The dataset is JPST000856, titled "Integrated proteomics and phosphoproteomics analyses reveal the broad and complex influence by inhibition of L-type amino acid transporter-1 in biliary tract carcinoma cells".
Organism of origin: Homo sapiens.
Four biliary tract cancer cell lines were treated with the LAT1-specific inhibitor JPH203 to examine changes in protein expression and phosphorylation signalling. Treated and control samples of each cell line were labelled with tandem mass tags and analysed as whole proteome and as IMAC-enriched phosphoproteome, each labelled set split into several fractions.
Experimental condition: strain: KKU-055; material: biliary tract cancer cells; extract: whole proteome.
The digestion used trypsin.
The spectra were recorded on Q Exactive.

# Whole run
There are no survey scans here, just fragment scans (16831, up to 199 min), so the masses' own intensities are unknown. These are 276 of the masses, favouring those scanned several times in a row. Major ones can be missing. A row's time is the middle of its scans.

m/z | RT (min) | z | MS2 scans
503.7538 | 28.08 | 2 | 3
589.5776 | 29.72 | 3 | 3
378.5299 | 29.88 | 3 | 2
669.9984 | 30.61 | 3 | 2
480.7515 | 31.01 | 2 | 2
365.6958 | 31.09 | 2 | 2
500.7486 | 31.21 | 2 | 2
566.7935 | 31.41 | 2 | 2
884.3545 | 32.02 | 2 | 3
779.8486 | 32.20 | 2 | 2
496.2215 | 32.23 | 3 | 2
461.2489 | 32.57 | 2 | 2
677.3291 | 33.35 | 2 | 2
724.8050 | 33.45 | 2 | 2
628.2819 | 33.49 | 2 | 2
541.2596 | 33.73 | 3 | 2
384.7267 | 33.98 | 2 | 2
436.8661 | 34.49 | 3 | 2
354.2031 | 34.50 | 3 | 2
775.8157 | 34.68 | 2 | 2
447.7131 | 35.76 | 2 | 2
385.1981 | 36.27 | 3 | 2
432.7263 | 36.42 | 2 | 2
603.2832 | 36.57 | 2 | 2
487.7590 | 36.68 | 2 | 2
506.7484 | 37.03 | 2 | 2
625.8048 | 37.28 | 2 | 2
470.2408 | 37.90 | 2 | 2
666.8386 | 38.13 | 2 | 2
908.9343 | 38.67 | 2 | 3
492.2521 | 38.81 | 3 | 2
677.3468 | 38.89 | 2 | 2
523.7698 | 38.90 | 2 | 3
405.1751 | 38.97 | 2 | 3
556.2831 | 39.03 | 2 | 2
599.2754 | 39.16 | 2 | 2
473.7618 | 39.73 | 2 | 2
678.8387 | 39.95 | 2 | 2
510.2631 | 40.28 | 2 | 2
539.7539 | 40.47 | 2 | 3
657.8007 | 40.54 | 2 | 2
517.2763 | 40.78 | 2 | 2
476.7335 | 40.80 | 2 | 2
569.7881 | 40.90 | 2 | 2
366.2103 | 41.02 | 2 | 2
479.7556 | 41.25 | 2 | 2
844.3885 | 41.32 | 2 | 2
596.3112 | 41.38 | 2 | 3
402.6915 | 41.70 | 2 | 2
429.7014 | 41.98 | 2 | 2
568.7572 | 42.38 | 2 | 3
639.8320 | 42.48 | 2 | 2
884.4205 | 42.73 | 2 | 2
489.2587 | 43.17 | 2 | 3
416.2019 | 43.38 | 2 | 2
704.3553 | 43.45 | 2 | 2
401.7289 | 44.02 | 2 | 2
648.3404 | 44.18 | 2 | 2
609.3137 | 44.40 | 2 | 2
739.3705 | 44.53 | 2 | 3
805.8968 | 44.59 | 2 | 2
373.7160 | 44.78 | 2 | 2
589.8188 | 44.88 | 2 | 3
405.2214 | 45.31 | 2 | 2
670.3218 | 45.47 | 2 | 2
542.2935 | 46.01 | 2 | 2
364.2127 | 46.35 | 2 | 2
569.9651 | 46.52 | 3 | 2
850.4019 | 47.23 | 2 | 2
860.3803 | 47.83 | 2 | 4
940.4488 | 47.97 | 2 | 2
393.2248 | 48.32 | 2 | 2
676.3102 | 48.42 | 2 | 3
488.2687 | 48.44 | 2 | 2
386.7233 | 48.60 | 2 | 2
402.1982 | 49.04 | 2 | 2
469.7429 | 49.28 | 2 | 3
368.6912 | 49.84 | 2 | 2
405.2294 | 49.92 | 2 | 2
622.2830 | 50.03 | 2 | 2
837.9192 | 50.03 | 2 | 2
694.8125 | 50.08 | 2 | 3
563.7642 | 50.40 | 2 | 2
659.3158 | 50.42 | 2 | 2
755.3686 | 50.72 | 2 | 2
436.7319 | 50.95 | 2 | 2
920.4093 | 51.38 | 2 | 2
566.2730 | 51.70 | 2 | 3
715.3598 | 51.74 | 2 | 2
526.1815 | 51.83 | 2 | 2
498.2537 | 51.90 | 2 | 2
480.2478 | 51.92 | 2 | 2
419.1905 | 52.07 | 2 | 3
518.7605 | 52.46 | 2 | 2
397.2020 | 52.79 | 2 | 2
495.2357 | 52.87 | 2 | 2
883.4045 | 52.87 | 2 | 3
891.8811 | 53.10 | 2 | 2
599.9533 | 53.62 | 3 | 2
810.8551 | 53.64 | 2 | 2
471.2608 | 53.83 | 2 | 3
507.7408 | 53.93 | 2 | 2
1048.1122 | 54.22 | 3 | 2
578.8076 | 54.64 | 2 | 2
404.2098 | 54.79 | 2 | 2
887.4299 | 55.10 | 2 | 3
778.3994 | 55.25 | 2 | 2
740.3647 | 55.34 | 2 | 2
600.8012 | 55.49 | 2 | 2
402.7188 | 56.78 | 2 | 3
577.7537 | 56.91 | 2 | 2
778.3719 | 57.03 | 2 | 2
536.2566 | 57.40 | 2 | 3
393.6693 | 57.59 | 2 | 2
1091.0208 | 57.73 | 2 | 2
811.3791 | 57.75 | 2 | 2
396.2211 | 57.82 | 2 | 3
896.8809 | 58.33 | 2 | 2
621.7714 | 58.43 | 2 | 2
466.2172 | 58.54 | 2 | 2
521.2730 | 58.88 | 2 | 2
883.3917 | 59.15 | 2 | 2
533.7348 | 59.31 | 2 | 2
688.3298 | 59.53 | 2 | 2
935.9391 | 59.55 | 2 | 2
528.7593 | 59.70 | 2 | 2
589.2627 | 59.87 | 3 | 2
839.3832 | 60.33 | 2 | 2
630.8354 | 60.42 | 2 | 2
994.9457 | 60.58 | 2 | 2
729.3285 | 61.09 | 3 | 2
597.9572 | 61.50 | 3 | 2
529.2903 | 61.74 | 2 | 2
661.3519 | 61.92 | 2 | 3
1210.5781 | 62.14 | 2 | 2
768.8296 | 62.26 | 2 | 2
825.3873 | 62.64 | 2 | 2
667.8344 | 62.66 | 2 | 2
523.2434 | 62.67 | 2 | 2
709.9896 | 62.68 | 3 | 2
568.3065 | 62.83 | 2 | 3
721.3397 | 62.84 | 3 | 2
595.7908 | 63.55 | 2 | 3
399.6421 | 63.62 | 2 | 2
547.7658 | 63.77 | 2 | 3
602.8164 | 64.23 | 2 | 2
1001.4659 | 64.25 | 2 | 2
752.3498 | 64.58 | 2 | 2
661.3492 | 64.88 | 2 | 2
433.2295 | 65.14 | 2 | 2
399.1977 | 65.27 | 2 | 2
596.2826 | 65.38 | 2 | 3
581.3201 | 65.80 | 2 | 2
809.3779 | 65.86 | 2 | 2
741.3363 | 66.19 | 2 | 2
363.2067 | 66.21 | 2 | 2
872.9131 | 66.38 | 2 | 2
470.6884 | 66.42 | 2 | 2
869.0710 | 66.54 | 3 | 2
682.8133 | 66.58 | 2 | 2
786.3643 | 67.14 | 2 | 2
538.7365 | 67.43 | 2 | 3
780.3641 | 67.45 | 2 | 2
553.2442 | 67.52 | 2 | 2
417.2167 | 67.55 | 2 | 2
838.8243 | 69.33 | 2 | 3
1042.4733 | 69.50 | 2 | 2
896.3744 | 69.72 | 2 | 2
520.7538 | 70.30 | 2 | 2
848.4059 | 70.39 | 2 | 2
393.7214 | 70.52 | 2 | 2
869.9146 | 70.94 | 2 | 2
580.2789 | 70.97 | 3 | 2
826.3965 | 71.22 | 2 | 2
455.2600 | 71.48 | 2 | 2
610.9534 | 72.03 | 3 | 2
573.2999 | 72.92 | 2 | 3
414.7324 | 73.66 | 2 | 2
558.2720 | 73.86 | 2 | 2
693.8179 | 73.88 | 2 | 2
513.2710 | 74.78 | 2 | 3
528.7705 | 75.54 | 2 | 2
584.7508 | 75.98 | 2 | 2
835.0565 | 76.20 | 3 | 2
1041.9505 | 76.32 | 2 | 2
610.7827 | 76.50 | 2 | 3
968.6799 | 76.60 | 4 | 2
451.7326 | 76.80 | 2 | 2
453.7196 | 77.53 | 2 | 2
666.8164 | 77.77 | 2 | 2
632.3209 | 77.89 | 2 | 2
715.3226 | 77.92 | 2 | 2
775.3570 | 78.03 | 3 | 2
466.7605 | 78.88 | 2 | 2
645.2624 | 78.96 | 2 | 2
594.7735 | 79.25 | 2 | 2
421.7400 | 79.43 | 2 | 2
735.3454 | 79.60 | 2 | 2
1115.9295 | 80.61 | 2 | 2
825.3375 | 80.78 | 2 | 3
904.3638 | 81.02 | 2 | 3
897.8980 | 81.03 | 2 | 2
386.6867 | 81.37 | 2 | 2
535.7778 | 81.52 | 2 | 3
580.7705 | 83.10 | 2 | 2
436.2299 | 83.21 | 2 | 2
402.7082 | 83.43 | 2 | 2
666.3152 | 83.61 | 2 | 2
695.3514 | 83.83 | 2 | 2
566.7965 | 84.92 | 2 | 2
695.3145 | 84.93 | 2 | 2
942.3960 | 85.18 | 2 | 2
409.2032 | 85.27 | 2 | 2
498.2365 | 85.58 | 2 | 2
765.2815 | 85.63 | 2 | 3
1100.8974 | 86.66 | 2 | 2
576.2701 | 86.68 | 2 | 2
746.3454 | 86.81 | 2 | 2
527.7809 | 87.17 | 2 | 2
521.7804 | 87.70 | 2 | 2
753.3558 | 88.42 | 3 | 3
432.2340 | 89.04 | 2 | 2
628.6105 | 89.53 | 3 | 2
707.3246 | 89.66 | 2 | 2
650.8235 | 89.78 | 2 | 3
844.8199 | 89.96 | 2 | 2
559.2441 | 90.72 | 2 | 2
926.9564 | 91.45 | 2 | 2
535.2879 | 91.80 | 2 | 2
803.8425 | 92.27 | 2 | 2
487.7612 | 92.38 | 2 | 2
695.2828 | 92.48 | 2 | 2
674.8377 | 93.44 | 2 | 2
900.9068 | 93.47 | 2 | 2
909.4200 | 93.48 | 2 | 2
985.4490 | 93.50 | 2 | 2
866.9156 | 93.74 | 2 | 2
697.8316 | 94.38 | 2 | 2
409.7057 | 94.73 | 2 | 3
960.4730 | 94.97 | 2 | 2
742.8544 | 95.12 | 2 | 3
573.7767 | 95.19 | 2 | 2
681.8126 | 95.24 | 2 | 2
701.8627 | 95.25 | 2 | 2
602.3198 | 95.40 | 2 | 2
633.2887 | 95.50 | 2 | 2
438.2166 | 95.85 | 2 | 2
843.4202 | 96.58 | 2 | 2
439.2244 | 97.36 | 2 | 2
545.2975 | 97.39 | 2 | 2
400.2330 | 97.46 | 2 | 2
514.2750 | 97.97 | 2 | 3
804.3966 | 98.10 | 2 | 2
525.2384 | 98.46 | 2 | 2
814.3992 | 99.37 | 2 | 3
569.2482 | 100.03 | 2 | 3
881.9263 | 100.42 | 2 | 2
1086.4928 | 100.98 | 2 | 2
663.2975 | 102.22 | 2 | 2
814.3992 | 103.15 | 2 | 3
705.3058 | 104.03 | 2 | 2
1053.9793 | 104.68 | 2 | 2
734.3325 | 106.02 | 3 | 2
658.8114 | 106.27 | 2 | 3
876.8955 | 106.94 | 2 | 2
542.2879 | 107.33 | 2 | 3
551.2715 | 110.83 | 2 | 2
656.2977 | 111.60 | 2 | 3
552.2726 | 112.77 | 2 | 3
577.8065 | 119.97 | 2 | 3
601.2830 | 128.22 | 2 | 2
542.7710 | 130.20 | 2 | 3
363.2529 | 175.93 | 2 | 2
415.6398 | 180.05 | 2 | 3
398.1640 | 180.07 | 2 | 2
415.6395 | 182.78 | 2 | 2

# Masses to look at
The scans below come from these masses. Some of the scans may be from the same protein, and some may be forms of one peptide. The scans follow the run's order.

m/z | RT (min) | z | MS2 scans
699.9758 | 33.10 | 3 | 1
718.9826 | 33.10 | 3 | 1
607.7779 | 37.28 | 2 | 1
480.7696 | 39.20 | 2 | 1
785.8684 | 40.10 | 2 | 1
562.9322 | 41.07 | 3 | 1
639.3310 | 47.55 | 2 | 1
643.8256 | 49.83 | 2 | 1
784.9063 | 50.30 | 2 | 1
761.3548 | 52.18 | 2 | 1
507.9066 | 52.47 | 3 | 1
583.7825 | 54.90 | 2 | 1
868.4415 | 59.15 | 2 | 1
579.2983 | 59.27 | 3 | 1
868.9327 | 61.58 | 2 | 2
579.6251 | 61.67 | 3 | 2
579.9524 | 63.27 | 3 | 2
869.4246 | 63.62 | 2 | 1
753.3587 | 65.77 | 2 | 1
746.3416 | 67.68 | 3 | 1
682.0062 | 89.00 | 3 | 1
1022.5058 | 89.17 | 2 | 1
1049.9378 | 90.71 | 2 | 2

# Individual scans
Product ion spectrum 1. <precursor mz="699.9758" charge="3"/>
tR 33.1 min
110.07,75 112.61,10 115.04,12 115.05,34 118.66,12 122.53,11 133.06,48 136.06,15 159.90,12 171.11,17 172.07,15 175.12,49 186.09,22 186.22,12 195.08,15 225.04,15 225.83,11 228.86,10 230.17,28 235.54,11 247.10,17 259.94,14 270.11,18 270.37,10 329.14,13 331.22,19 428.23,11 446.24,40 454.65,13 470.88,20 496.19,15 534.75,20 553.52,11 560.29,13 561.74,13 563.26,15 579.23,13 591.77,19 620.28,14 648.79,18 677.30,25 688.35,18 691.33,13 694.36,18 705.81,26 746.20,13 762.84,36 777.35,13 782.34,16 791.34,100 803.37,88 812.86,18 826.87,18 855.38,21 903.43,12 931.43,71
Hits: {"[+229.1629]-TDNAGDQHGGGGGGGGGAGAAGGGG": "99%"}
Source protein: Heterogeneous nuclear ribonucleoprotein L (HNRNPL, P14866)
Identified fragments: 791.34 [b17++]; 803.37 [b6]; 110.07 [imm H]; 931.43 [b7]; 133.06 [y2]; 446.24 [b2]; 762.84 [b16++]; 115.05 [y2-H2O]; 230.17 [intact tag]; 705.81 [b14++]; 677.30 [b13++]; 186.09 [int NA]; 855.38 [b19++]; 534.75 [b8++]; 331.22 [b1]; 591.77 [b10++]; 648.79 [b12++]; 688.35 [b5]; 826.87 [b18++]; 247.10 [y4]; 782.34 [b17-H2O++]; 172.07 [y3-H2O]; 563.26 [b9++]; 620.28 [b11++]; 560.29 [b3]; 903.43 [a7]; 428.23 [b2-H2O]

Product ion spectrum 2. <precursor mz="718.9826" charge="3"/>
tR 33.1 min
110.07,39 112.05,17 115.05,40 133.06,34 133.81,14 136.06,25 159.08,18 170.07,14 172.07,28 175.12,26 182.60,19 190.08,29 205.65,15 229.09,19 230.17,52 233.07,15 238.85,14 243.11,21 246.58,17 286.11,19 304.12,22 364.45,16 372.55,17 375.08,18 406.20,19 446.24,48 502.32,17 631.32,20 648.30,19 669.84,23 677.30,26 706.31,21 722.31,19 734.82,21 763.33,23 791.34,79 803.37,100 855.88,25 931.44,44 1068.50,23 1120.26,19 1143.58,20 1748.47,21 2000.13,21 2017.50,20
Against scan 1, this peptide measures about 57.02 Da heavier. Recurring here: scan 1's b2, b6, b7, b13++, b17++ and y2. Moved by the same mass: that scan's y4 to 304.12 (y5 here).
Hits: {"[+229.1629]-TDNAGDQHGGGGGGGGGAGAAGGGGG": "90%"}
Source protein: Heterogeneous nuclear ribonucleoprotein L (HNRNPL, P14866)
Identified fragments: 803.37 [b6]; 791.34 [b17++]; 230.17 [intact tag]; 446.24 [b2]; 931.44 [b7]; 115.05 [y2-H2O]; 110.07 [imm H]; 133.06 [y2]; 190.08 [y3]; 172.07 [y3-H2O]; 677.30 [b13++]; 1068.50 [b8]; 304.12 [y5]; 243.11 [int NAG]; 631.32 [b4]; 229.09 [y4-H2O]

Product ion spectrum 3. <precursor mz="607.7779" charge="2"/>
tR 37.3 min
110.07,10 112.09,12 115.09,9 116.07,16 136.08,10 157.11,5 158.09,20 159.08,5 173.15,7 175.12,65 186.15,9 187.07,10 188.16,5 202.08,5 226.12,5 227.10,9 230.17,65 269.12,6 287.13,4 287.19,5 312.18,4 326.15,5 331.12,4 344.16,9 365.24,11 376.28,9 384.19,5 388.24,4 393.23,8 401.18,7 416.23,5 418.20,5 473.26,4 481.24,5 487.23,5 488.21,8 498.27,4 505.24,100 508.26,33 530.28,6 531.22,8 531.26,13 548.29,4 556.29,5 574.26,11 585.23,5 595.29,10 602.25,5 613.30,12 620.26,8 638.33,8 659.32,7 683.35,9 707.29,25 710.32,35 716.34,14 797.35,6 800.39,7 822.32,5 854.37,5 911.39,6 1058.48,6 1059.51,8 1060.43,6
Hits: {"[+229.1629]-YDSN[+0.9840]SGGER": "99%"}
Source protein: 26S proteasome regulatory subunit 4 (PSMC1, P62191)
Identified fragments: 505.24 [y5]; 175.12 [y1]; 230.17 [intact tag]; 710.32 [b4]; 508.26 [b2]; 707.29 [y7]; 158.09 [y1-NH3]; 112.09 [imm R-NH3]; 365.24 [a1]; 187.07 [int GE]; 136.08 [imm Y]; 595.29 [b3]; 344.16 [y3-NH3]; 393.23 [b1]; 620.26 [y6]; 488.21 [y5-NH3]; 401.18 [y4-NH3]; 911.39 [b7]; 797.35 [b5]; 487.23 [y5-H2O]; 159.08 [int GE-CO]; 418.20 [y4]; 854.37 [b6]; 822.32 [y8]; 202.08 [int SGG]; 157.11 [y1-H2O]; 602.25 [y6-H2O]; 287.13 [y2-NH3]; 331.12 [int SGGE]

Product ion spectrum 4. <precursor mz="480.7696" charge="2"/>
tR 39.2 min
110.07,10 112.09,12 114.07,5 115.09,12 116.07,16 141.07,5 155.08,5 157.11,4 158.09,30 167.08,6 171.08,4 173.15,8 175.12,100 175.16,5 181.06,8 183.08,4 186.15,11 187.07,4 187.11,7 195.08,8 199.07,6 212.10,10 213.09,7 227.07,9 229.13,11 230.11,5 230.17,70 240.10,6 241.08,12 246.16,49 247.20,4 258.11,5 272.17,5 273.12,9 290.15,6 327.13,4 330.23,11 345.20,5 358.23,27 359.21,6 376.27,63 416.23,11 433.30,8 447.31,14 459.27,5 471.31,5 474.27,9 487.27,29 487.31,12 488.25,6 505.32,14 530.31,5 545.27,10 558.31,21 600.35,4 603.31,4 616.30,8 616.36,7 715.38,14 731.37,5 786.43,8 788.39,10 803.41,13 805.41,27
Hits: {"[+229.1629]-AGQ[+0.9840]LDAR": "98%"}
Source protein: Inositol 1,4,5-trisphosphate receptor-interacting protein (ITPRIP, Q8IWB1)
Identified fragments: 175.12 [y1]; 230.17 [intact tag]; 246.16 [y2]; 158.09 [y1-NH3]; 487.27 [b3]; 358.23 [b2]; 715.38 [b5]; 112.09 [imm R-NH3]; 229.13 [y2-NH3]; 330.23 [a2]; 474.27 [y4]; 459.27 [a3]; 603.31 [y5]; 157.11 [y1-H2O]; 600.35 [b4]

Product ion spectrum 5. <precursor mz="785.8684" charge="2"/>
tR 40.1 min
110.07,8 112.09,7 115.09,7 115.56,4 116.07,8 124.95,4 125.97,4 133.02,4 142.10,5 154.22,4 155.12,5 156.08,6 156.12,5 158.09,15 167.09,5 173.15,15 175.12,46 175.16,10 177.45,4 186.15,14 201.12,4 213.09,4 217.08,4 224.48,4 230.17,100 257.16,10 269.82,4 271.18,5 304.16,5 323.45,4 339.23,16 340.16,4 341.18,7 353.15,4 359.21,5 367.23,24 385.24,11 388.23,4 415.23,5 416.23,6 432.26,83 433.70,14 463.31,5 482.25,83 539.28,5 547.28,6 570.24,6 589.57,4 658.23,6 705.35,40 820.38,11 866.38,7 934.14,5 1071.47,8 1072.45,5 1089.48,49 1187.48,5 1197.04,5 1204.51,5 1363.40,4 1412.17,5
Hits: {"[+229.1629]-HN[+0.9840]GPN[+0.9840]DASDGTVR": "99%"}
Source protein: Heterogeneous nuclear ribonucleoprotein H3 (HNRNPH3, P31942)
Identified fragments: 230.17 [intact tag]; 482.25 [b2]; 432.26 [y4]; 1089.48 [y11]; 175.12 [y1]; 705.35 [y7]; 367.23 [b1]; 339.23 [a1]; 158.09 [y1-NH3]; 433.70 [b6++]; 820.38 [y8]; 257.16 [y2-NH3]; 1071.47 [y11-H2O]; 110.07 [imm H]; 866.38 [b6]; 112.09 [imm R-NH3]; 547.28 [y5]; 570.24 [b9++]; 1187.48 [y12-NH3]; 1204.51 [y12]; 539.28 [b3]; 415.23 [y4-NH3]; 1072.45 [y11-NH3]; 201.12 [int TV]; 213.09 [int PN[+0.9840]]

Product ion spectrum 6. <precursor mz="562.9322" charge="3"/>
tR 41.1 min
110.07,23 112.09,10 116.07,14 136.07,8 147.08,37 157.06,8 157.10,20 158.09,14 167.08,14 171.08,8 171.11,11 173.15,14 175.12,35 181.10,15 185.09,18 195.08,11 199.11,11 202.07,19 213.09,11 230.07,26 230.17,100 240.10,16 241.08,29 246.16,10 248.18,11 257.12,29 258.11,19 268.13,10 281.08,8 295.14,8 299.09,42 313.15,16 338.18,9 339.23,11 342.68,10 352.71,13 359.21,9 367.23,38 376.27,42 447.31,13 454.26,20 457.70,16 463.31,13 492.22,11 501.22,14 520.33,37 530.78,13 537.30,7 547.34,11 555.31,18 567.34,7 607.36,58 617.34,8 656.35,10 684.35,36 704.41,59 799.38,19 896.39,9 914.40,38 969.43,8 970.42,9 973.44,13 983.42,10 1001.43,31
Hits: {"[+229.1629]-HSTEN[+0.9840]DSPTNVQQ": "99%"}
Source protein: Protein farnesyltransferase/geranylgeranyltransferase type-1 subunit alpha (FNTA, P49354)
Identified fragments: 230.17 [intact tag]; 367.23 [b1]; 914.40 [b6]; 147.08 [y1]; 684.35 [b4]; 1001.43 [b7]; 257.12 [y2-H2O]; 110.07 [imm H]; 454.26 [b2]; 258.11 [y2-NH3]; 799.38 [b5]; 555.31 [b3]; 457.70 [b6++]; 313.15 [int PTN]; 501.22 [b7++]; 973.44 [a7]; 492.22 [b7-H2O++]; 339.23 [a1]; 983.42 [b7-H2O]; 342.68 [b4++]; 656.35 [a4]; 896.39 [b6-H2O]; 295.14 [int PTN-H2O]; 537.30 [b3-H2O]

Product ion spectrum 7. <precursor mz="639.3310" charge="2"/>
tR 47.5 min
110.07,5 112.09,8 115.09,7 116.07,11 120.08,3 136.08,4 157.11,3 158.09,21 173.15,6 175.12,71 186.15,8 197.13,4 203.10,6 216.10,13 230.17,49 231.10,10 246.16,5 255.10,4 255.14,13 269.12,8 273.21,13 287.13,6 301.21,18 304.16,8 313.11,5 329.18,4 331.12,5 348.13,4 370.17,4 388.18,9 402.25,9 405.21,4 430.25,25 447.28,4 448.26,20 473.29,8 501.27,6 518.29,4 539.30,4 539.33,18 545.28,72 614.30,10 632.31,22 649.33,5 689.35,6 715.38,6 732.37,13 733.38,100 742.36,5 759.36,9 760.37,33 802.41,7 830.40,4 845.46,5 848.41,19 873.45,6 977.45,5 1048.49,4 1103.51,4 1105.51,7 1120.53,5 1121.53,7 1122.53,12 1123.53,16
Hits: {"[+229.1629]-AEN[+0.9840]SQLTER": "99%"}
Source protein: Ribosome-binding protein 1 (RRBP1, Q9P2E9)
Identified fragments: 733.38 [y6]; 545.28 [b3]; 175.12 [y1]; 230.17 [intact tag]; 760.37 [b5]; 430.25 [b2]; 632.31 [b4]; 158.09 [y1-NH3]; 848.41 [y7]; 301.21 [b1]; 273.21 [a1]; 732.37 [a5]; 216.10 [int SQ]; 231.10 [int TE]; 614.30 [b4-H2O]; 402.25 [a2]; 388.18 [y3-NH3]; 112.09 [imm R-NH3]; 304.16 [y2]; 873.45 [b6]; 287.13 [y2-NH3]; 715.38 [y6-H2O]; 501.27 [y4-NH3]; 203.10 [int TE-CO]; 331.12 [int N[+0.9840]SQ]; 313.11 [int N[+0.9840]SQ-H2O]; 977.45 [y8]; 845.46 [a6]; 742.36 [b5-H2O]; 405.21 [y3]; 830.40 [y7-H2O]; 518.29 [y4]; 329.18 [int SQL]; 157.11 [y1-H2O]

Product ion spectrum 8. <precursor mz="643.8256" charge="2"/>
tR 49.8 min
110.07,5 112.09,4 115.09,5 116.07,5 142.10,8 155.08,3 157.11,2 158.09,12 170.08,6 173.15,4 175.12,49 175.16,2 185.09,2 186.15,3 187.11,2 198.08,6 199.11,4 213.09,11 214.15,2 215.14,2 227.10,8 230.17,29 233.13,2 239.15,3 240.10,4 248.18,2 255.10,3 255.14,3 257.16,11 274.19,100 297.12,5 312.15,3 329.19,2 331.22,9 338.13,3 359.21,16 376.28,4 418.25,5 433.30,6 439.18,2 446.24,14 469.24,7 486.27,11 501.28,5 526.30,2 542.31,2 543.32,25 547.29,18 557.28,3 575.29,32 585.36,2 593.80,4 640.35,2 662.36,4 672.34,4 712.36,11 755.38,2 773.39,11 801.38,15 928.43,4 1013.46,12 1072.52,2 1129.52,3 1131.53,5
Hits: {"[+229.1629]-ESEPEPDVR": "99%"}
Source protein: A-kinase anchor protein 10, mitochondrial (AKAP10, O43572)
Identified fragments: 274.19 [y2]; 175.12 [y1]; 575.29 [b3]; 230.17 [intact tag]; 547.29 [a3]; 359.21 [b1]; 801.38 [b5]; 446.24 [b2]; 158.09 [y1-NH3]; 1013.46 [b7]; 486.27 [y4]; 257.16 [y2-NH3]; 773.39 [a5]; 712.36 [y6]; 213.09 [int PD]; 331.22 [a1]; 227.10 [int EP]; 469.24 [y4-NH3]; 418.25 [a2]; 672.34 [b4]; 112.09 [imm R-NH3]; 199.11 [int EP-CO]; 928.43 [y8]; 312.15 [int PDV]; 557.28 [b3-H2O]; 185.09 [int PD-CO]; 439.18 [int PEPD]; 157.11 [y1-H2O]

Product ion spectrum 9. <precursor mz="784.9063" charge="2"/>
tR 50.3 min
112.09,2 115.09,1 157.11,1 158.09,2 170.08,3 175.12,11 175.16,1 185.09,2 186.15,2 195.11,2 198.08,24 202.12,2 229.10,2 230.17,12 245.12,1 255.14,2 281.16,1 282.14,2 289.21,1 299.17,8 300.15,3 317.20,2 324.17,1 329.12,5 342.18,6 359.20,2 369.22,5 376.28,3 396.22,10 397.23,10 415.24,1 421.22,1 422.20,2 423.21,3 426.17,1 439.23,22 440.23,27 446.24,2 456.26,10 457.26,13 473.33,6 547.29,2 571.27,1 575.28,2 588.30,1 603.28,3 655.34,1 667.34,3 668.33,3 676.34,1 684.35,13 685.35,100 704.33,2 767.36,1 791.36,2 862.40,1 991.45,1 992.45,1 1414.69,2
Hits: {"[+229.1629]-SEEESAETTK[+229.1629]": "90%"}
Source protein: ATP-dependent RNA helicase DDX18 (DDX18, Q9NVP1)
Identified fragments: 230.17 [intact tag]; 376.28 [y1]; 446.24 [b2]; 547.29 [a3]; 704.33 [b4]; 575.28 [b3]; 791.36 [b5]; 317.20 [b1]; 862.40 [b6]; 676.34 [a4]; 992.45 [b7 M+1]; 991.45 [b7]; 289.21 [a1]

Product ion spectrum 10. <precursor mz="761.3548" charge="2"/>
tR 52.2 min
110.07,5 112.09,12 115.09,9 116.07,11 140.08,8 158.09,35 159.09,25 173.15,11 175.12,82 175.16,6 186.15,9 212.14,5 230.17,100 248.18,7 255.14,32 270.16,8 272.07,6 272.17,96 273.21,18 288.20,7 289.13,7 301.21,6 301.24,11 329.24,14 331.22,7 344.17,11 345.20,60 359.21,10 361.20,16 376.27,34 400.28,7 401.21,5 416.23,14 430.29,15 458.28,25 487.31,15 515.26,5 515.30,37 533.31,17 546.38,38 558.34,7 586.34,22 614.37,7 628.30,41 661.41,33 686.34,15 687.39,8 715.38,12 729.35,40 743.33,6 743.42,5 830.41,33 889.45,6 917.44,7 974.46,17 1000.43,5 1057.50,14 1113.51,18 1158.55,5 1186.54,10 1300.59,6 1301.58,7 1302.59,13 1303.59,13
Hits: {"[+229.1629]-DIQEDSGM[+15.9949]EPR": "99%"}
Source protein: CAAX prenyl protease 1 homolog (ZMPSTE24, O75844)
Identified fragments: 230.17 [intact tag]; 272.17 [y2]; 175.12 [y1]; 345.20 [b1]; 628.30 [y6-CH4SO]; 729.35 [prec-CH4SO++]; 158.09 [y1-NH3]; 830.41 [b5]; 255.14 [y2-NH3]; 458.28 [b2]; 586.34 [b3]; 1113.51 [y10-CH4SO]; 974.46 [b7]; 430.29 [a2]; 1057.50 [b8-CH4SO]; 112.09 [imm R-NH3]; 715.38 [b4]; 1186.54 [b9-CH4SO]; 687.39 [a4]; 917.44 [b6]; 558.34 [a3]; 889.45 [a6]; 743.33 [y7-CH4SO]; 401.21 [y3]; 1000.43 [y9-CH4SO]

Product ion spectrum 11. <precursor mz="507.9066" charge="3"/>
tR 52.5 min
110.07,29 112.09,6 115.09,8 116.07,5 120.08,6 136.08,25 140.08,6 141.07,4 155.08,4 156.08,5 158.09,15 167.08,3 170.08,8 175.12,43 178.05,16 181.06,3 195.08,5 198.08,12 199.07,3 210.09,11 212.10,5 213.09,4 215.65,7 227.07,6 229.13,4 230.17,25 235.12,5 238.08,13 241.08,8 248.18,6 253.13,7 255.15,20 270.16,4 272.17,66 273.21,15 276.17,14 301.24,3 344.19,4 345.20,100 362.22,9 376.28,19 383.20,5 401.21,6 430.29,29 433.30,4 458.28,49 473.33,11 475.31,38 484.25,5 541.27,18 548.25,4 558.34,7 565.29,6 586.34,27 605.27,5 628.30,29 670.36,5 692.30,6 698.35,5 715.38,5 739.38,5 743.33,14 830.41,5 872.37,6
The same neutral mass as scan 10, in a different charge state and at about the same time. Shared peaks include scan 10's b1, b2, b3, b4, b5, y1, y2 and y3.
Hits: {"[+229.1629]-DIQEDSGM[+15.9949]EPR": "99%"}
Source protein: CAAX prenyl protease 1 homolog (ZMPSTE24, O75844)
Identified fragments: 345.20 [b1]; 272.17 [y2]; 458.28 [b2]; 175.12 [y1]; 430.29 [a2]; 628.30 [y6-CH4SO]; 586.34 [b3]; 230.17 [intact tag]; 255.15 [y2-NH3]; 541.27 [y5-CH4SO]; 158.09 [y1-NH3]; 743.33 [y7-CH4SO]; 558.34 [a3]; 692.30 [y6]; 401.21 [y3]; 872.37 [y8-CH4SO]; 112.09 [imm R-NH3]; 484.25 [y4-CH4SO]; 383.20 [y3-H2O]; 605.27 [y5]; 715.38 [b4]; 830.41 [b5]; 698.35 [b4-NH3]; 548.25 [y4]

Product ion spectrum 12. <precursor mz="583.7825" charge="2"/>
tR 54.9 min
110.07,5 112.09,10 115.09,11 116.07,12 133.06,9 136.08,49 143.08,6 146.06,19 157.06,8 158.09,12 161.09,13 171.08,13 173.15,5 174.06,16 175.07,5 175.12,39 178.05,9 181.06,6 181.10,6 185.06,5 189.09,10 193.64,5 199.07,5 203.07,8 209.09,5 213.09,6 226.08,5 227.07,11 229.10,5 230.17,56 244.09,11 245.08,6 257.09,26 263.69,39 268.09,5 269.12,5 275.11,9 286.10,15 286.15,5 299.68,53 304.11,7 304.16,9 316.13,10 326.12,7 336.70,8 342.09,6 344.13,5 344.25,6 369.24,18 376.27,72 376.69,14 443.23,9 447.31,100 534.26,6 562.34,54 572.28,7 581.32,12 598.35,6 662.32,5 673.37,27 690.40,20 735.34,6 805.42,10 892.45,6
Hits: {"[+42.0106]-MTSDQDAK[+229.1629]": "99%"}
Source protein: La-related protein 4B (LARP4B, Q92615)
Identified fragments: 447.31 [y2]; 376.27 [y1]; 230.17 [intact tag]; 562.34 [y3]; 673.37 [y4-NH3]; 257.09 [b2-H2O]; 690.40 [y4]; 146.06 [a1]; 174.06 [b1]; 286.10 [int TSD-H2O]; 805.42 [y5]; 275.11 [b2]; 336.70 [y4-H2O++]; 304.11 [int TSD]; 892.45 [y6]; 344.13 [b3-H2O]

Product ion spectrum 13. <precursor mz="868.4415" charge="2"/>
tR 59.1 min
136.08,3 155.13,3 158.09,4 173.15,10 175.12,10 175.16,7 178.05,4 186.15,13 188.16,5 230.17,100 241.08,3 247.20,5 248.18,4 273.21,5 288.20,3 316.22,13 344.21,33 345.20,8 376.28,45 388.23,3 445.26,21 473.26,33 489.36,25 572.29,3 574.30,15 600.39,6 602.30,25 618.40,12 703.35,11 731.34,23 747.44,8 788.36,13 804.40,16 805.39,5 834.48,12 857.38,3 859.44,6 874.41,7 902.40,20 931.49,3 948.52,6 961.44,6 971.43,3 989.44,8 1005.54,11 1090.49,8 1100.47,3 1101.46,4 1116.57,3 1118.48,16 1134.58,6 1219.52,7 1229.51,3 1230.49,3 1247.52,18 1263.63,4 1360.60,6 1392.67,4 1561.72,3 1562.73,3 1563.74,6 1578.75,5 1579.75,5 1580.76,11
Hits: {"[+229.1629]-NEEEGNSEEIK[+229.1629]": "99%"}
Source protein: CAAX prenyl protease 1 homolog (ZMPSTE24, O75844)
Identified fragments: 230.17 [intact tag]; 376.28 [y1]; 473.26 [b2]; 344.21 [b1]; 602.30 [b3]; 489.36 [y2]; 731.34 [b4]; 445.26 [a2]; 902.40 [b6]; 1247.52 [b9]; 1118.48 [b8]; 574.30 [a3]; 316.22 [a1]; 788.36 [b5]; 834.48 [y5]; 618.40 [y3]; 1005.54 [y7]; 703.35 [a4]; 1090.49 [a8]; 747.44 [y4]; 989.44 [b7]; 1219.52 [a9]; 874.41 [a6]; 1360.60 [b10]; 948.52 [y6]; 1134.58 [y8]; 961.44 [a7]; 859.44 [prec-H2O++]; 600.39 [y3-H2O]; 1392.67 [y10]; 1101.46 [b8-NH3]; 1263.63 [y9]; 1100.47 [b8-H2O]; 971.43 [b7-H2O]; 1230.49 [b9-NH3]; 1229.51 [b9-H2O]; 931.49 [y6-NH3]; 1116.57 [y8-H2O]

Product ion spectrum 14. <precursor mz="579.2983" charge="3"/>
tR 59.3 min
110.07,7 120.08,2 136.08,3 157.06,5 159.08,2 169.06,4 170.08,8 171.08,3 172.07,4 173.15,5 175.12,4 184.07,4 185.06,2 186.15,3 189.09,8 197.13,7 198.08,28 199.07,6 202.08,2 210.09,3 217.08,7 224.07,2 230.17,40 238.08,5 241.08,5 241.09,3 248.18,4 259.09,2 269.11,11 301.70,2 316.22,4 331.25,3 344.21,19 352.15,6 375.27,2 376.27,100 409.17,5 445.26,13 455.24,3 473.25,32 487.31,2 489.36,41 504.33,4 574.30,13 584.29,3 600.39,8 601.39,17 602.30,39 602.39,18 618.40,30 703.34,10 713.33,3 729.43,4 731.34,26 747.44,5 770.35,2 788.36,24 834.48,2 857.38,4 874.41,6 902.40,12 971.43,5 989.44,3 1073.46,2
The same neutral mass as scan 13, in a different charge state and at about the same time. The peaks in common include that scan's b5, b6, b7, y1, y2, y3, y4 and y5.
Hits: {"[+229.1629]-NEEEGNSEEIK[+229.1629]": "99%"}
Source protein: CAAX prenyl protease 1 homolog (ZMPSTE24, O75844)
Identified fragments: 376.27 [y1]; 489.36 [y2]; 230.17 [intact tag]; 602.30 [b3]; 473.25 [b2]; 618.40 [y3]; 731.34 [b4]; 788.36 [b5]; 344.21 [b1]; 445.26 [a2]; 574.30 [a3]; 902.40 [b6]; 703.34 [a4]; 600.39 [y3-H2O]; 189.09 [int SE-CO]; 217.08 [int SE]; 199.07 [int SE-H2O]; 874.41 [a6]; 241.08 [int EE-H2O]; 747.44 [y4]; 971.43 [b7-H2O]; 172.07 [int GN]; 184.07 [int NS-H2O]; 316.22 [a1]; 729.43 [y4-H2O]; 584.29 [b3-H2O]; 989.44 [b7]; 455.24 [b2-H2O]; 713.33 [b4-H2O]; 770.35 [b5-H2O]; 834.48 [y5]; 202.08 [int NS]; 259.09 [int EE]

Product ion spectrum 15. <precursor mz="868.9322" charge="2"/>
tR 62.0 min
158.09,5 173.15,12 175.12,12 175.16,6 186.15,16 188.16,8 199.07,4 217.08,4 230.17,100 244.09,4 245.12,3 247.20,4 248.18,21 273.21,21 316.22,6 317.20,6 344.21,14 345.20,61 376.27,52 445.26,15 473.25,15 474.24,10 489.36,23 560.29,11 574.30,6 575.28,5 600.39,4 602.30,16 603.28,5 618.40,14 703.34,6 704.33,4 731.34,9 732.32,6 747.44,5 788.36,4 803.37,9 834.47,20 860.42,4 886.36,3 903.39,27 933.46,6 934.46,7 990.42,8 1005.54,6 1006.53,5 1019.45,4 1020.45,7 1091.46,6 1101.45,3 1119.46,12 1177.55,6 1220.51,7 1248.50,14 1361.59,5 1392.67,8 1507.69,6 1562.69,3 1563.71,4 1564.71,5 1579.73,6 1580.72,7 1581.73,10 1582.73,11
Against scan 14, this peptide measures about 0.98 Da heavier. The peaks in common include scan 14's b3, b4, b5, y1, y2, y3, y4 and y5. Moved by the same mass: scan 14's b6 to 903.39, b7 to 990.42.
Hits: {"[+229.1629]-NEEEGN[+0.9840]SEEIK[+229.1629]": "95%"}
Source protein: CAAX prenyl protease 1 homolog (ZMPSTE24, O75844)
Identified fragments: 230.17 [intact tag]; 376.27 [y1]; 903.39 [b6]; 489.36 [y2]; 834.47 [y5]; 602.30 [b3]; 445.26 [a2]; 473.25 [b2]; 1248.50 [b9]; 344.21 [b1]; 618.40 [y3]; 1119.46 [b8]; 731.34 [b4]; 990.42 [b7]; 1220.51 [a9]; 703.34 [a4]; 316.22 [a1]; 574.30 [a3]; 1091.46 [a8]; 747.44 [y4]; 1006.53 [y7]; 1361.59 [b10]; 788.36 [b5]; 860.42 [prec-NH3++]; 600.39 [y3-H2O]; 886.36 [b6-NH3]; 1101.45 [b8-H2O]

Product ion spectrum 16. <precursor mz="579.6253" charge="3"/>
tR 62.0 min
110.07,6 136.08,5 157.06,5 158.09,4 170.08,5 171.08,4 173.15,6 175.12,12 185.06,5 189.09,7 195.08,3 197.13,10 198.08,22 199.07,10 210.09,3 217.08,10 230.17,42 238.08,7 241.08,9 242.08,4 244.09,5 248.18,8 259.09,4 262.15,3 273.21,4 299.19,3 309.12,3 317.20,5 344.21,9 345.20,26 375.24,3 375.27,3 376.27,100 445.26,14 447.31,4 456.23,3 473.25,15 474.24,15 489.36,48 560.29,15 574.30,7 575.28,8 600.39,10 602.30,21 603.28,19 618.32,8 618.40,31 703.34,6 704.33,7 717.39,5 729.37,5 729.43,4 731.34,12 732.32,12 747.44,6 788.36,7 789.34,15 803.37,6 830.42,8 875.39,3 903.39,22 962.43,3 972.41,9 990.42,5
Same neutral mass as scan 15, in a different charge state and at about the same time. A modification may sit on another residue here, which would move the fragments between the two sites. The peaks in common include scan 15's b6, b7, y1, y2, y3 and y4.
Hits: {"[+229.1629]-N[+0.9840]EEEGNSEEIK[+229.1629]": "85%", "[+229.1629]-NEEEGN[+0.9840]SEEIK[+229.1629]": "10%"}
Source protein: CAAX prenyl protease 1 homolog (ZMPSTE24, O75844)
Identified fragments for the leading candidate: 376.27 [y1]; 489.36 [y2]; 230.17 [intact tag]; 618.40 [y3]; 345.20 [b1]; 903.39 [b6]; 603.28 [b3]; 789.34 [b5]; 474.24 [b2]; 732.32 [b4]; 600.39 [y3-H2O]; 217.08 [int SE]; 199.07 [int SE-H2O]; 241.08 [int EE-H2O]; 972.41 [b7-H2O]; 575.28 [a3]; 189.09 [int SE-CO]; 704.33 [a4]; 747.44 [y4]; 317.20 [a1]; 990.42 [b7]; 729.43 [y4-H2O]; 259.09 [int EE]; 456.23 [b2-H2O]; 962.43 [a7]; 875.39 [a6]

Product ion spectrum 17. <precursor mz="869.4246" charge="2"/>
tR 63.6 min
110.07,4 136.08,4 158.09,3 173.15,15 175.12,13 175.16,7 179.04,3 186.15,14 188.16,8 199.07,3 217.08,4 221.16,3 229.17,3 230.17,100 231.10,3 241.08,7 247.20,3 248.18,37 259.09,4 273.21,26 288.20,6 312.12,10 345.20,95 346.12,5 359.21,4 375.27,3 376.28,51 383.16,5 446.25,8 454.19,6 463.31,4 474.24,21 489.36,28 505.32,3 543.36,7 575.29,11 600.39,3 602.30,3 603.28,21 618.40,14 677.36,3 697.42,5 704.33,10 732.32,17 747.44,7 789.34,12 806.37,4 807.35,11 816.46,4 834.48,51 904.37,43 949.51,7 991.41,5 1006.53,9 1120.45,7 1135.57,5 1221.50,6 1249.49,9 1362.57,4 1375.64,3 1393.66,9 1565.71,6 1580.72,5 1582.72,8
Against scan 16, this peptide measures about 0.98 Da heavier. Recurring here: scan 16's b2, b3, b4, b5, y1, y2, y3 and y4. Moved by the same mass: that scan's b6 to 904.37, b7 to 991.41.
Hits: {"[+229.1629]-N[+0.9840]EEEGN[+0.9840]SEEIK[+229.1629]": "99%"}
Source protein: CAAX prenyl protease 1 homolog (ZMPSTE24, O75844)
Identified fragments: 230.17 [intact tag]; 345.20 [b1]; 376.28 [y1]; 834.48 [y5]; 904.37 [b6]; 489.36 [y2]; 603.28 [b3]; 474.24 [b2]; 732.32 [b4]; 618.40 [y3]; 789.34 [b5]; 575.29 [a3]; 704.33 [a4]; 1249.49 [b9]; 1393.66 [y10]; 1006.53 [y7]; 446.25 [a2]; 241.08 [int EE-H2O]; 747.44 [y4]; 949.51 [y6]; 1120.45 [b8]; 1221.50 [a9]; 991.41 [b7]; 1135.57 [y8]; 346.12 [int SEE]; 259.09 [int EE]; 217.08 [int SE]; 1362.57 [b10]; 816.46 [y5-H2O]; 199.07 [int SE-H2O]; 1375.64 [y10-H2O]; 231.10 [int EE-CO]; 600.39 [y3-H2O]

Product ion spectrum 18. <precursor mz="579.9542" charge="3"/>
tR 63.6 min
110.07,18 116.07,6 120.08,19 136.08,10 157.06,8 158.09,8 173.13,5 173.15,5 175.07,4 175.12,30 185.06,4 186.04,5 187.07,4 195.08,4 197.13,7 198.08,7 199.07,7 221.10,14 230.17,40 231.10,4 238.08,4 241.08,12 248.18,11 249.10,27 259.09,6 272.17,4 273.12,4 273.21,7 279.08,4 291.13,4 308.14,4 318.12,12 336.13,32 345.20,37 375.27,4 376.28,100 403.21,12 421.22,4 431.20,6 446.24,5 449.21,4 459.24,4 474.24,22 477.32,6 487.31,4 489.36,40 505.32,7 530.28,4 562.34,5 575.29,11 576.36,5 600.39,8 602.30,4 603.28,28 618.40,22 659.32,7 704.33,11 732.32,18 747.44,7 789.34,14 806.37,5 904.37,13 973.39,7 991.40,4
The same neutral mass as scan 17, at another charge and at about the same time. Recurring here: scan 17's b4, b5, b6, b7, y1, y2, y3 and y4.
Hits: {"[+229.1629]-N[+0.9840]EEEGN[+0.9840]SEEIK[+229.1629]": "99%"}
Source protein: CAAX prenyl protease 1 homolog (ZMPSTE24, O75844)
Identified fragments: 376.28 [y1]; 489.36 [y2]; 230.17 [intact tag]; 345.20 [b1]; 603.28 [b3]; 474.24 [b2]; 618.40 [y3]; 732.32 [b4]; 789.34 [b5]; 904.37 [b6]; 241.08 [int EE-H2O]; 575.29 [a3]; 704.33 [a4]; 600.39 [y3-H2O]; 747.44 [y4]; 973.39 [b7-H2O]; 259.09 [int EE]; 446.24 [a2]; 231.10 [int EE-CO]; 991.40 [b7]; 187.07 [int EG]

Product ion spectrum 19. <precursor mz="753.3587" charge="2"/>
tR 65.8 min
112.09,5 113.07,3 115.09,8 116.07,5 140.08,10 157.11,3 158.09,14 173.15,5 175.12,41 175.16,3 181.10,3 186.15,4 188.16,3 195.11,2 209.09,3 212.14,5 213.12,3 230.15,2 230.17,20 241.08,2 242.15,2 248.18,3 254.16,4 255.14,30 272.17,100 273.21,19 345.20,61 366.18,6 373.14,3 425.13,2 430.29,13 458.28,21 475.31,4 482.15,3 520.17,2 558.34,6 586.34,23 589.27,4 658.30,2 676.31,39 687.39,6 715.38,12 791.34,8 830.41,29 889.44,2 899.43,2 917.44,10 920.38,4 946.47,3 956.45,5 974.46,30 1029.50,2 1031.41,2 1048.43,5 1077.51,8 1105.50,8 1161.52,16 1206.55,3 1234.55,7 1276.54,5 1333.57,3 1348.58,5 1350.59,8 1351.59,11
Compared with scan 10, the neutral mass is about 15.99 Da lighter. Shared peaks include that scan's b2, b3, b4, b5, b6, b7, y1 and y2.
Hits: {"[+229.1629]-DIQEDSGMEPR": "99%"}
Source protein: CAAX prenyl protease 1 homolog (ZMPSTE24, O75844)
Identified fragments: 272.17 [y2]; 345.20 [b1]; 175.12 [y1]; 676.31 [y6]; 255.14 [y2-NH3]; 974.46 [b7]; 830.41 [b5]; 586.34 [b3]; 458.28 [b2]; 230.17 [intact tag]; 1161.52 [y10]; 158.09 [y1-NH3]; 430.29 [a2]; 715.38 [b4]; 917.44 [b6]; 791.34 [y7]; 1077.51 [a8]; 1105.50 [b8]; 1234.55 [b9]; 687.39 [a4]; 558.34 [a3]; 112.09 [imm R-NH3]; 1048.43 [y9]; 956.45 [b7-H2O]; 254.16 [y2-H2O]; 589.27 [y5]; 920.38 [y8]; 1206.55 [a9]; 157.11 [y1-H2O]; 946.47 [a7]; 373.14 [int QED]; 1031.41 [y9-NH3]; 899.43 [b6-H2O]; 242.15 [int IQ]; 658.30 [y6-H2O]; 889.44 [a6]

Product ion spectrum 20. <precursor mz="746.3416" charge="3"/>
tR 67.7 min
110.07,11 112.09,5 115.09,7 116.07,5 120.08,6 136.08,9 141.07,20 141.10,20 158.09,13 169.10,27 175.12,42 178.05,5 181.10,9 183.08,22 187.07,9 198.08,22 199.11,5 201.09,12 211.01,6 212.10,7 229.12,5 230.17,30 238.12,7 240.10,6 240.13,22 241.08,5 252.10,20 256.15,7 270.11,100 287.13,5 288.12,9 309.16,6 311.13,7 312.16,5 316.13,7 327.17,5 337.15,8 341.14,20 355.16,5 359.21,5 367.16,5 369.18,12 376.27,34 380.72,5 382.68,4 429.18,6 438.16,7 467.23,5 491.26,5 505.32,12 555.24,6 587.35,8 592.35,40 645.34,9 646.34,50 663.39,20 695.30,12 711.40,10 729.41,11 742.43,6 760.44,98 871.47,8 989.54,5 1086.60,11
Hits: {"[+42.0106]-SASAPAAEGEGT[+79.9663]PTQPASEK[+229.1629]": "85%"}
Source protein: Protein DEK (DEK, P35659)
Identified fragments: 270.11 [b3-H2O]; 760.44 [y5]; 592.35 [y3]; 376.27 [y1]; 230.17 [intact tag]; 169.10 [int AP]; 240.13 [int APA]; 183.08 [b2-H2O]; 663.39 [y4]; 141.10 [int AP-CO]; 341.14 [b4-H2O]; 369.18 [int PAAE]; 201.09 [b2]; 505.32 [y2]; 1086.60 [y8]; 288.12 [b3]; 181.10 [int PT-H2O]; 187.07 [int EG]; 871.47 [y6-NH3]; 742.43 [y5-H2O]; 309.16 [int PTQ-H2O]; 555.24 [int PAAEGE]; 327.17 [int PTQ]; 380.72 [y5++]; 989.54 [y7]; 199.11 [int PT]

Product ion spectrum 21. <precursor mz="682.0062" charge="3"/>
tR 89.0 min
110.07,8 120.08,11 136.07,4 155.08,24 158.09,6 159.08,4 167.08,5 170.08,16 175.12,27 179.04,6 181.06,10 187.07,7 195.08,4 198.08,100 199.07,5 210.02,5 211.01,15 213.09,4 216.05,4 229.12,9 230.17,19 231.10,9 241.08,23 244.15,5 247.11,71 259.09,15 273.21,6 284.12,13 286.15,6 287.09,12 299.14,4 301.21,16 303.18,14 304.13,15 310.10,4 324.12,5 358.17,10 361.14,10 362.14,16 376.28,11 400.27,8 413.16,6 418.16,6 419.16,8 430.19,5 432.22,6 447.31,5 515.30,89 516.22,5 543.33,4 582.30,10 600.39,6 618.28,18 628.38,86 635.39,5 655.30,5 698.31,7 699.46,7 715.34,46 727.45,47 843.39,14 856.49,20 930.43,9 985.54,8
Hits: {"[+229.1629]-AVDLVEEESGAPGEEQR": "99%"}
Source protein: Pre-mRNA-splicing factor ATP-dependent RNA helicase DHX16 (DHX16, O60231)
Identified fragments: 515.30 [b3]; 628.38 [b4]; 727.45 [b5]; 715.34 [y6]; 175.12 [y1]; 155.08 [int PG]; 241.08 [int EE-H2O]; 856.49 [b6]; 230.17 [intact tag]; 618.28 [y5]; 301.21 [b1]; 259.09 [int EE]; 303.18 [y2]; 843.39 [y8]; 284.12 [int PGE]; 358.17 [y6++]; 930.43 [y9]; 229.12 [int DL]; 231.10 [int EE-CO]; 985.54 [b7]; 400.27 [b2]; 699.46 [a5]; 698.31 [y6-NH3]; 187.07 [int GE]; 286.15 [y2-NH3]; 600.39 [a4]; 158.09 [y1-NH3]; 432.22 [y3]; 413.16 [int PGEE]; 273.21 [a1]; 159.08 [int GE-CO]

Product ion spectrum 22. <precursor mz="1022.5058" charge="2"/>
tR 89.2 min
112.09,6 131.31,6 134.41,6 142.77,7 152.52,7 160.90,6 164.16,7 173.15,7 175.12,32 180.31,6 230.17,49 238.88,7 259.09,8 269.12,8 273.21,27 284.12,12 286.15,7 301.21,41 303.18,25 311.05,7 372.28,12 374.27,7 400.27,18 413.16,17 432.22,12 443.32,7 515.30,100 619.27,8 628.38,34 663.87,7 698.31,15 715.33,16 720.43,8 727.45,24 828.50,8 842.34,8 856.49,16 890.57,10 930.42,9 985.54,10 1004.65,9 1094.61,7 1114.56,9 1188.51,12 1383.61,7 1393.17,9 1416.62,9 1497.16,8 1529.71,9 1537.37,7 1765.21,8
The same neutral mass as scan 21, in a different charge state and at about the same time. Recurring here: scan 21's b5, b6, b7, y1, y2, y3, y6 and y9.
Hits: {"[+229.1629]-AVDLVEEESGAPGEEQR": "99%"}
Source protein: Pre-mRNA-splicing factor ATP-dependent RNA helicase DHX16 (DHX16, O60231)
Identified fragments: 515.30 [b3]; 230.17 [intact tag]; 301.21 [b1]; 628.38 [b4]; 175.12 [y1]; 273.21 [a1]; 303.18 [y2]; 727.45 [b5]; 400.27 [b2]; 413.16 [int PGEE]; 715.33 [y6]; 856.49 [b6]; 698.31 [y6-NH3]; 432.22 [y3]; 1188.51 [y11]; 372.28 [a2]; 284.12 [int PGE]; 985.54 [b7]; 930.42 [y9]; 1529.71 [y14]; 1416.62 [y13]; 259.09 [int EE]; 828.50 [a6]; 286.15 [y2-NH3]; 112.09 [imm R-NH3]

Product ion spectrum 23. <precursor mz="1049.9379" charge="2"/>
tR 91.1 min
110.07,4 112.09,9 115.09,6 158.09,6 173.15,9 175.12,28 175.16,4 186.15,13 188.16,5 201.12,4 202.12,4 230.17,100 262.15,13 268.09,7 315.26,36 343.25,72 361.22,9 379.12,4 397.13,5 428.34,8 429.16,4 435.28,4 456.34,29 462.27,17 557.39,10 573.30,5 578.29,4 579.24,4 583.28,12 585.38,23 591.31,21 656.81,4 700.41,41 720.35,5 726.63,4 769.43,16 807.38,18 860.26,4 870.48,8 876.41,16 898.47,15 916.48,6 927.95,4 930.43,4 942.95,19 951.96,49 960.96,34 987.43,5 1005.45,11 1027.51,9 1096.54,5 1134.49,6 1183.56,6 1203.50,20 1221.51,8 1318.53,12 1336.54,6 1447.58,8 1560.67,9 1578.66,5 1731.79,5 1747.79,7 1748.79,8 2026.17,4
Hits: {"[+229.1629]-LLEDS[+79.9663]EES[+79.9663]SEETVSR": "95%"}
Source protein: Pre-mRNA-splicing factor ATP-dependent RNA helicase DHX16 (DHX16, O60231)
Identified fragments: 230.17 [intact tag]; 343.25 [b1]; 700.41 [b4]; 315.26 [a1]; 456.34 [b2]; 175.12 [y1]; 585.38 [b3]; 591.31 [y5]; 807.38 [y7]; 462.27 [y4]; 876.41 [y8-H3PO4]; 769.43 [b5-H3PO4]; 898.47 [b6-H3PO4]; 262.15 [y2]; 1005.45 [y9-H3PO4]; 557.39 [a3]; 361.22 [y3]; 1027.51 [b7-H3PO4]; 112.09 [imm R-NH3]; 428.34 [a2]; 1134.49 [y10-H3PO4]; 158.09 [y1-NH3]; 720.35 [y6]; 573.30 [y5-H2O]; 201.12 [int TV]

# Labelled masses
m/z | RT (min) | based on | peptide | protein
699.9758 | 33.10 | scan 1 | [+229.1629]-TDNAGDQHGGGGGGGGGAGAAGGGG | HNRNPL
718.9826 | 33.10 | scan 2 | [+229.1629]-TDNAGDQHGGGGGGGGGAGAAGGGGG | HNRNPL
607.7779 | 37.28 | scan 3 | [+229.1629]-YDSN[+0.9840]SGGER | PSMC1
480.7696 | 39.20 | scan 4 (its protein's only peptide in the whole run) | [+229.1629]-AGQ[+0.9840]LDAR | ITPRIP (rests on one peptide)
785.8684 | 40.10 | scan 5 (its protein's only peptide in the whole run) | [+229.1629]-HN[+0.9840]GPN[+0.9840]DASDGTVR | HNRNPH3 (rests on one peptide)
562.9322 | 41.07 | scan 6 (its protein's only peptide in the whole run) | [+229.1629]-HSTEN[+0.9840]DSPTNVQQ | FNTA (rests on one peptide)
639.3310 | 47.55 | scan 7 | [+229.1629]-AEN[+0.9840]SQLTER | RRBP1
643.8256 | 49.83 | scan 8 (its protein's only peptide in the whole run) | [+229.1629]-ESEPEPDVR | AKAP10 (rests on one peptide)
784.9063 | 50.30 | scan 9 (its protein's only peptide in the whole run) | [+229.1629]-SEEESAETTK[+229.1629] | DDX18 (rests on one peptide)
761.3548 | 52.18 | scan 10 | [+229.1629]-DIQEDSGM[+15.9949]EPR | ZMPSTE24
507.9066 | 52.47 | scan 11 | [+229.1629]-DIQEDSGM[+15.9949]EPR | ZMPSTE24
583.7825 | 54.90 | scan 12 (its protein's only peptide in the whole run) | [+42.0106]-MTSDQDAK[+229.1629] | LARP4B (rests on one peptide)
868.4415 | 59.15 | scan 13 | [+229.1629]-NEEEGNSEEIK[+229.1629] | ZMPSTE24
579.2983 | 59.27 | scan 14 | [+229.1629]-NEEEGNSEEIK[+229.1629] | ZMPSTE24
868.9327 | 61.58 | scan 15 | [+229.1629]-NEEEGN[+0.9840]SEEIK[+229.1629] | ZMPSTE24
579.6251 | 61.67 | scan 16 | [+229.1629]-N[+0.9840]EEEGNSEEIK[+229.1629] (site uncertain) | ZMPSTE24
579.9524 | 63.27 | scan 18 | [+229.1629]-N[+0.9840]EEEGN[+0.9840]SEEIK[+229.1629] | ZMPSTE24
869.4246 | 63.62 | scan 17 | [+229.1629]-N[+0.9840]EEEGN[+0.9840]SEEIK[+229.1629] | ZMPSTE24
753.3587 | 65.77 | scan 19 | [+229.1629]-DIQEDSGMEPR | ZMPSTE24
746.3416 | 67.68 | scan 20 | [+42.0106]-SASAPAAEGEGT[+79.9663]PTQPASEK[+229.1629] | DEK
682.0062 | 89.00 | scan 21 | [+229.1629]-AVDLVEEESGAPGEEQR | DHX16
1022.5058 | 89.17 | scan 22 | [+229.1629]-AVDLVEEESGAPGEEQR | DHX16
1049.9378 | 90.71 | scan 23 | [+229.1629]-LLEDS[+79.9663]EES[+79.9663]SEETVSR | DHX16

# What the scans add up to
- Scans 1 and 2: 2 peptides of Heterogeneous nuclear ribonucleoprotein L (HNRNPL, P14866). These scans cover residues 63-88 of its 589 residues.
- Scans 10, 11, 13, 14, 15, 16, 17, 18 and 19: 2 peptides of CAAX prenyl protease 1 homolog (ZMPSTE24, O75844). These scans cover residues 293-314 of its 475 residues.
- Scans 21, 22 and 23: 2 peptides of Pre-mRNA-splicing factor ATP-dependent RNA helicase DHX16 (DHX16, O60231). These scans cover residues 99-113 and 311-327 of its 1041 residues.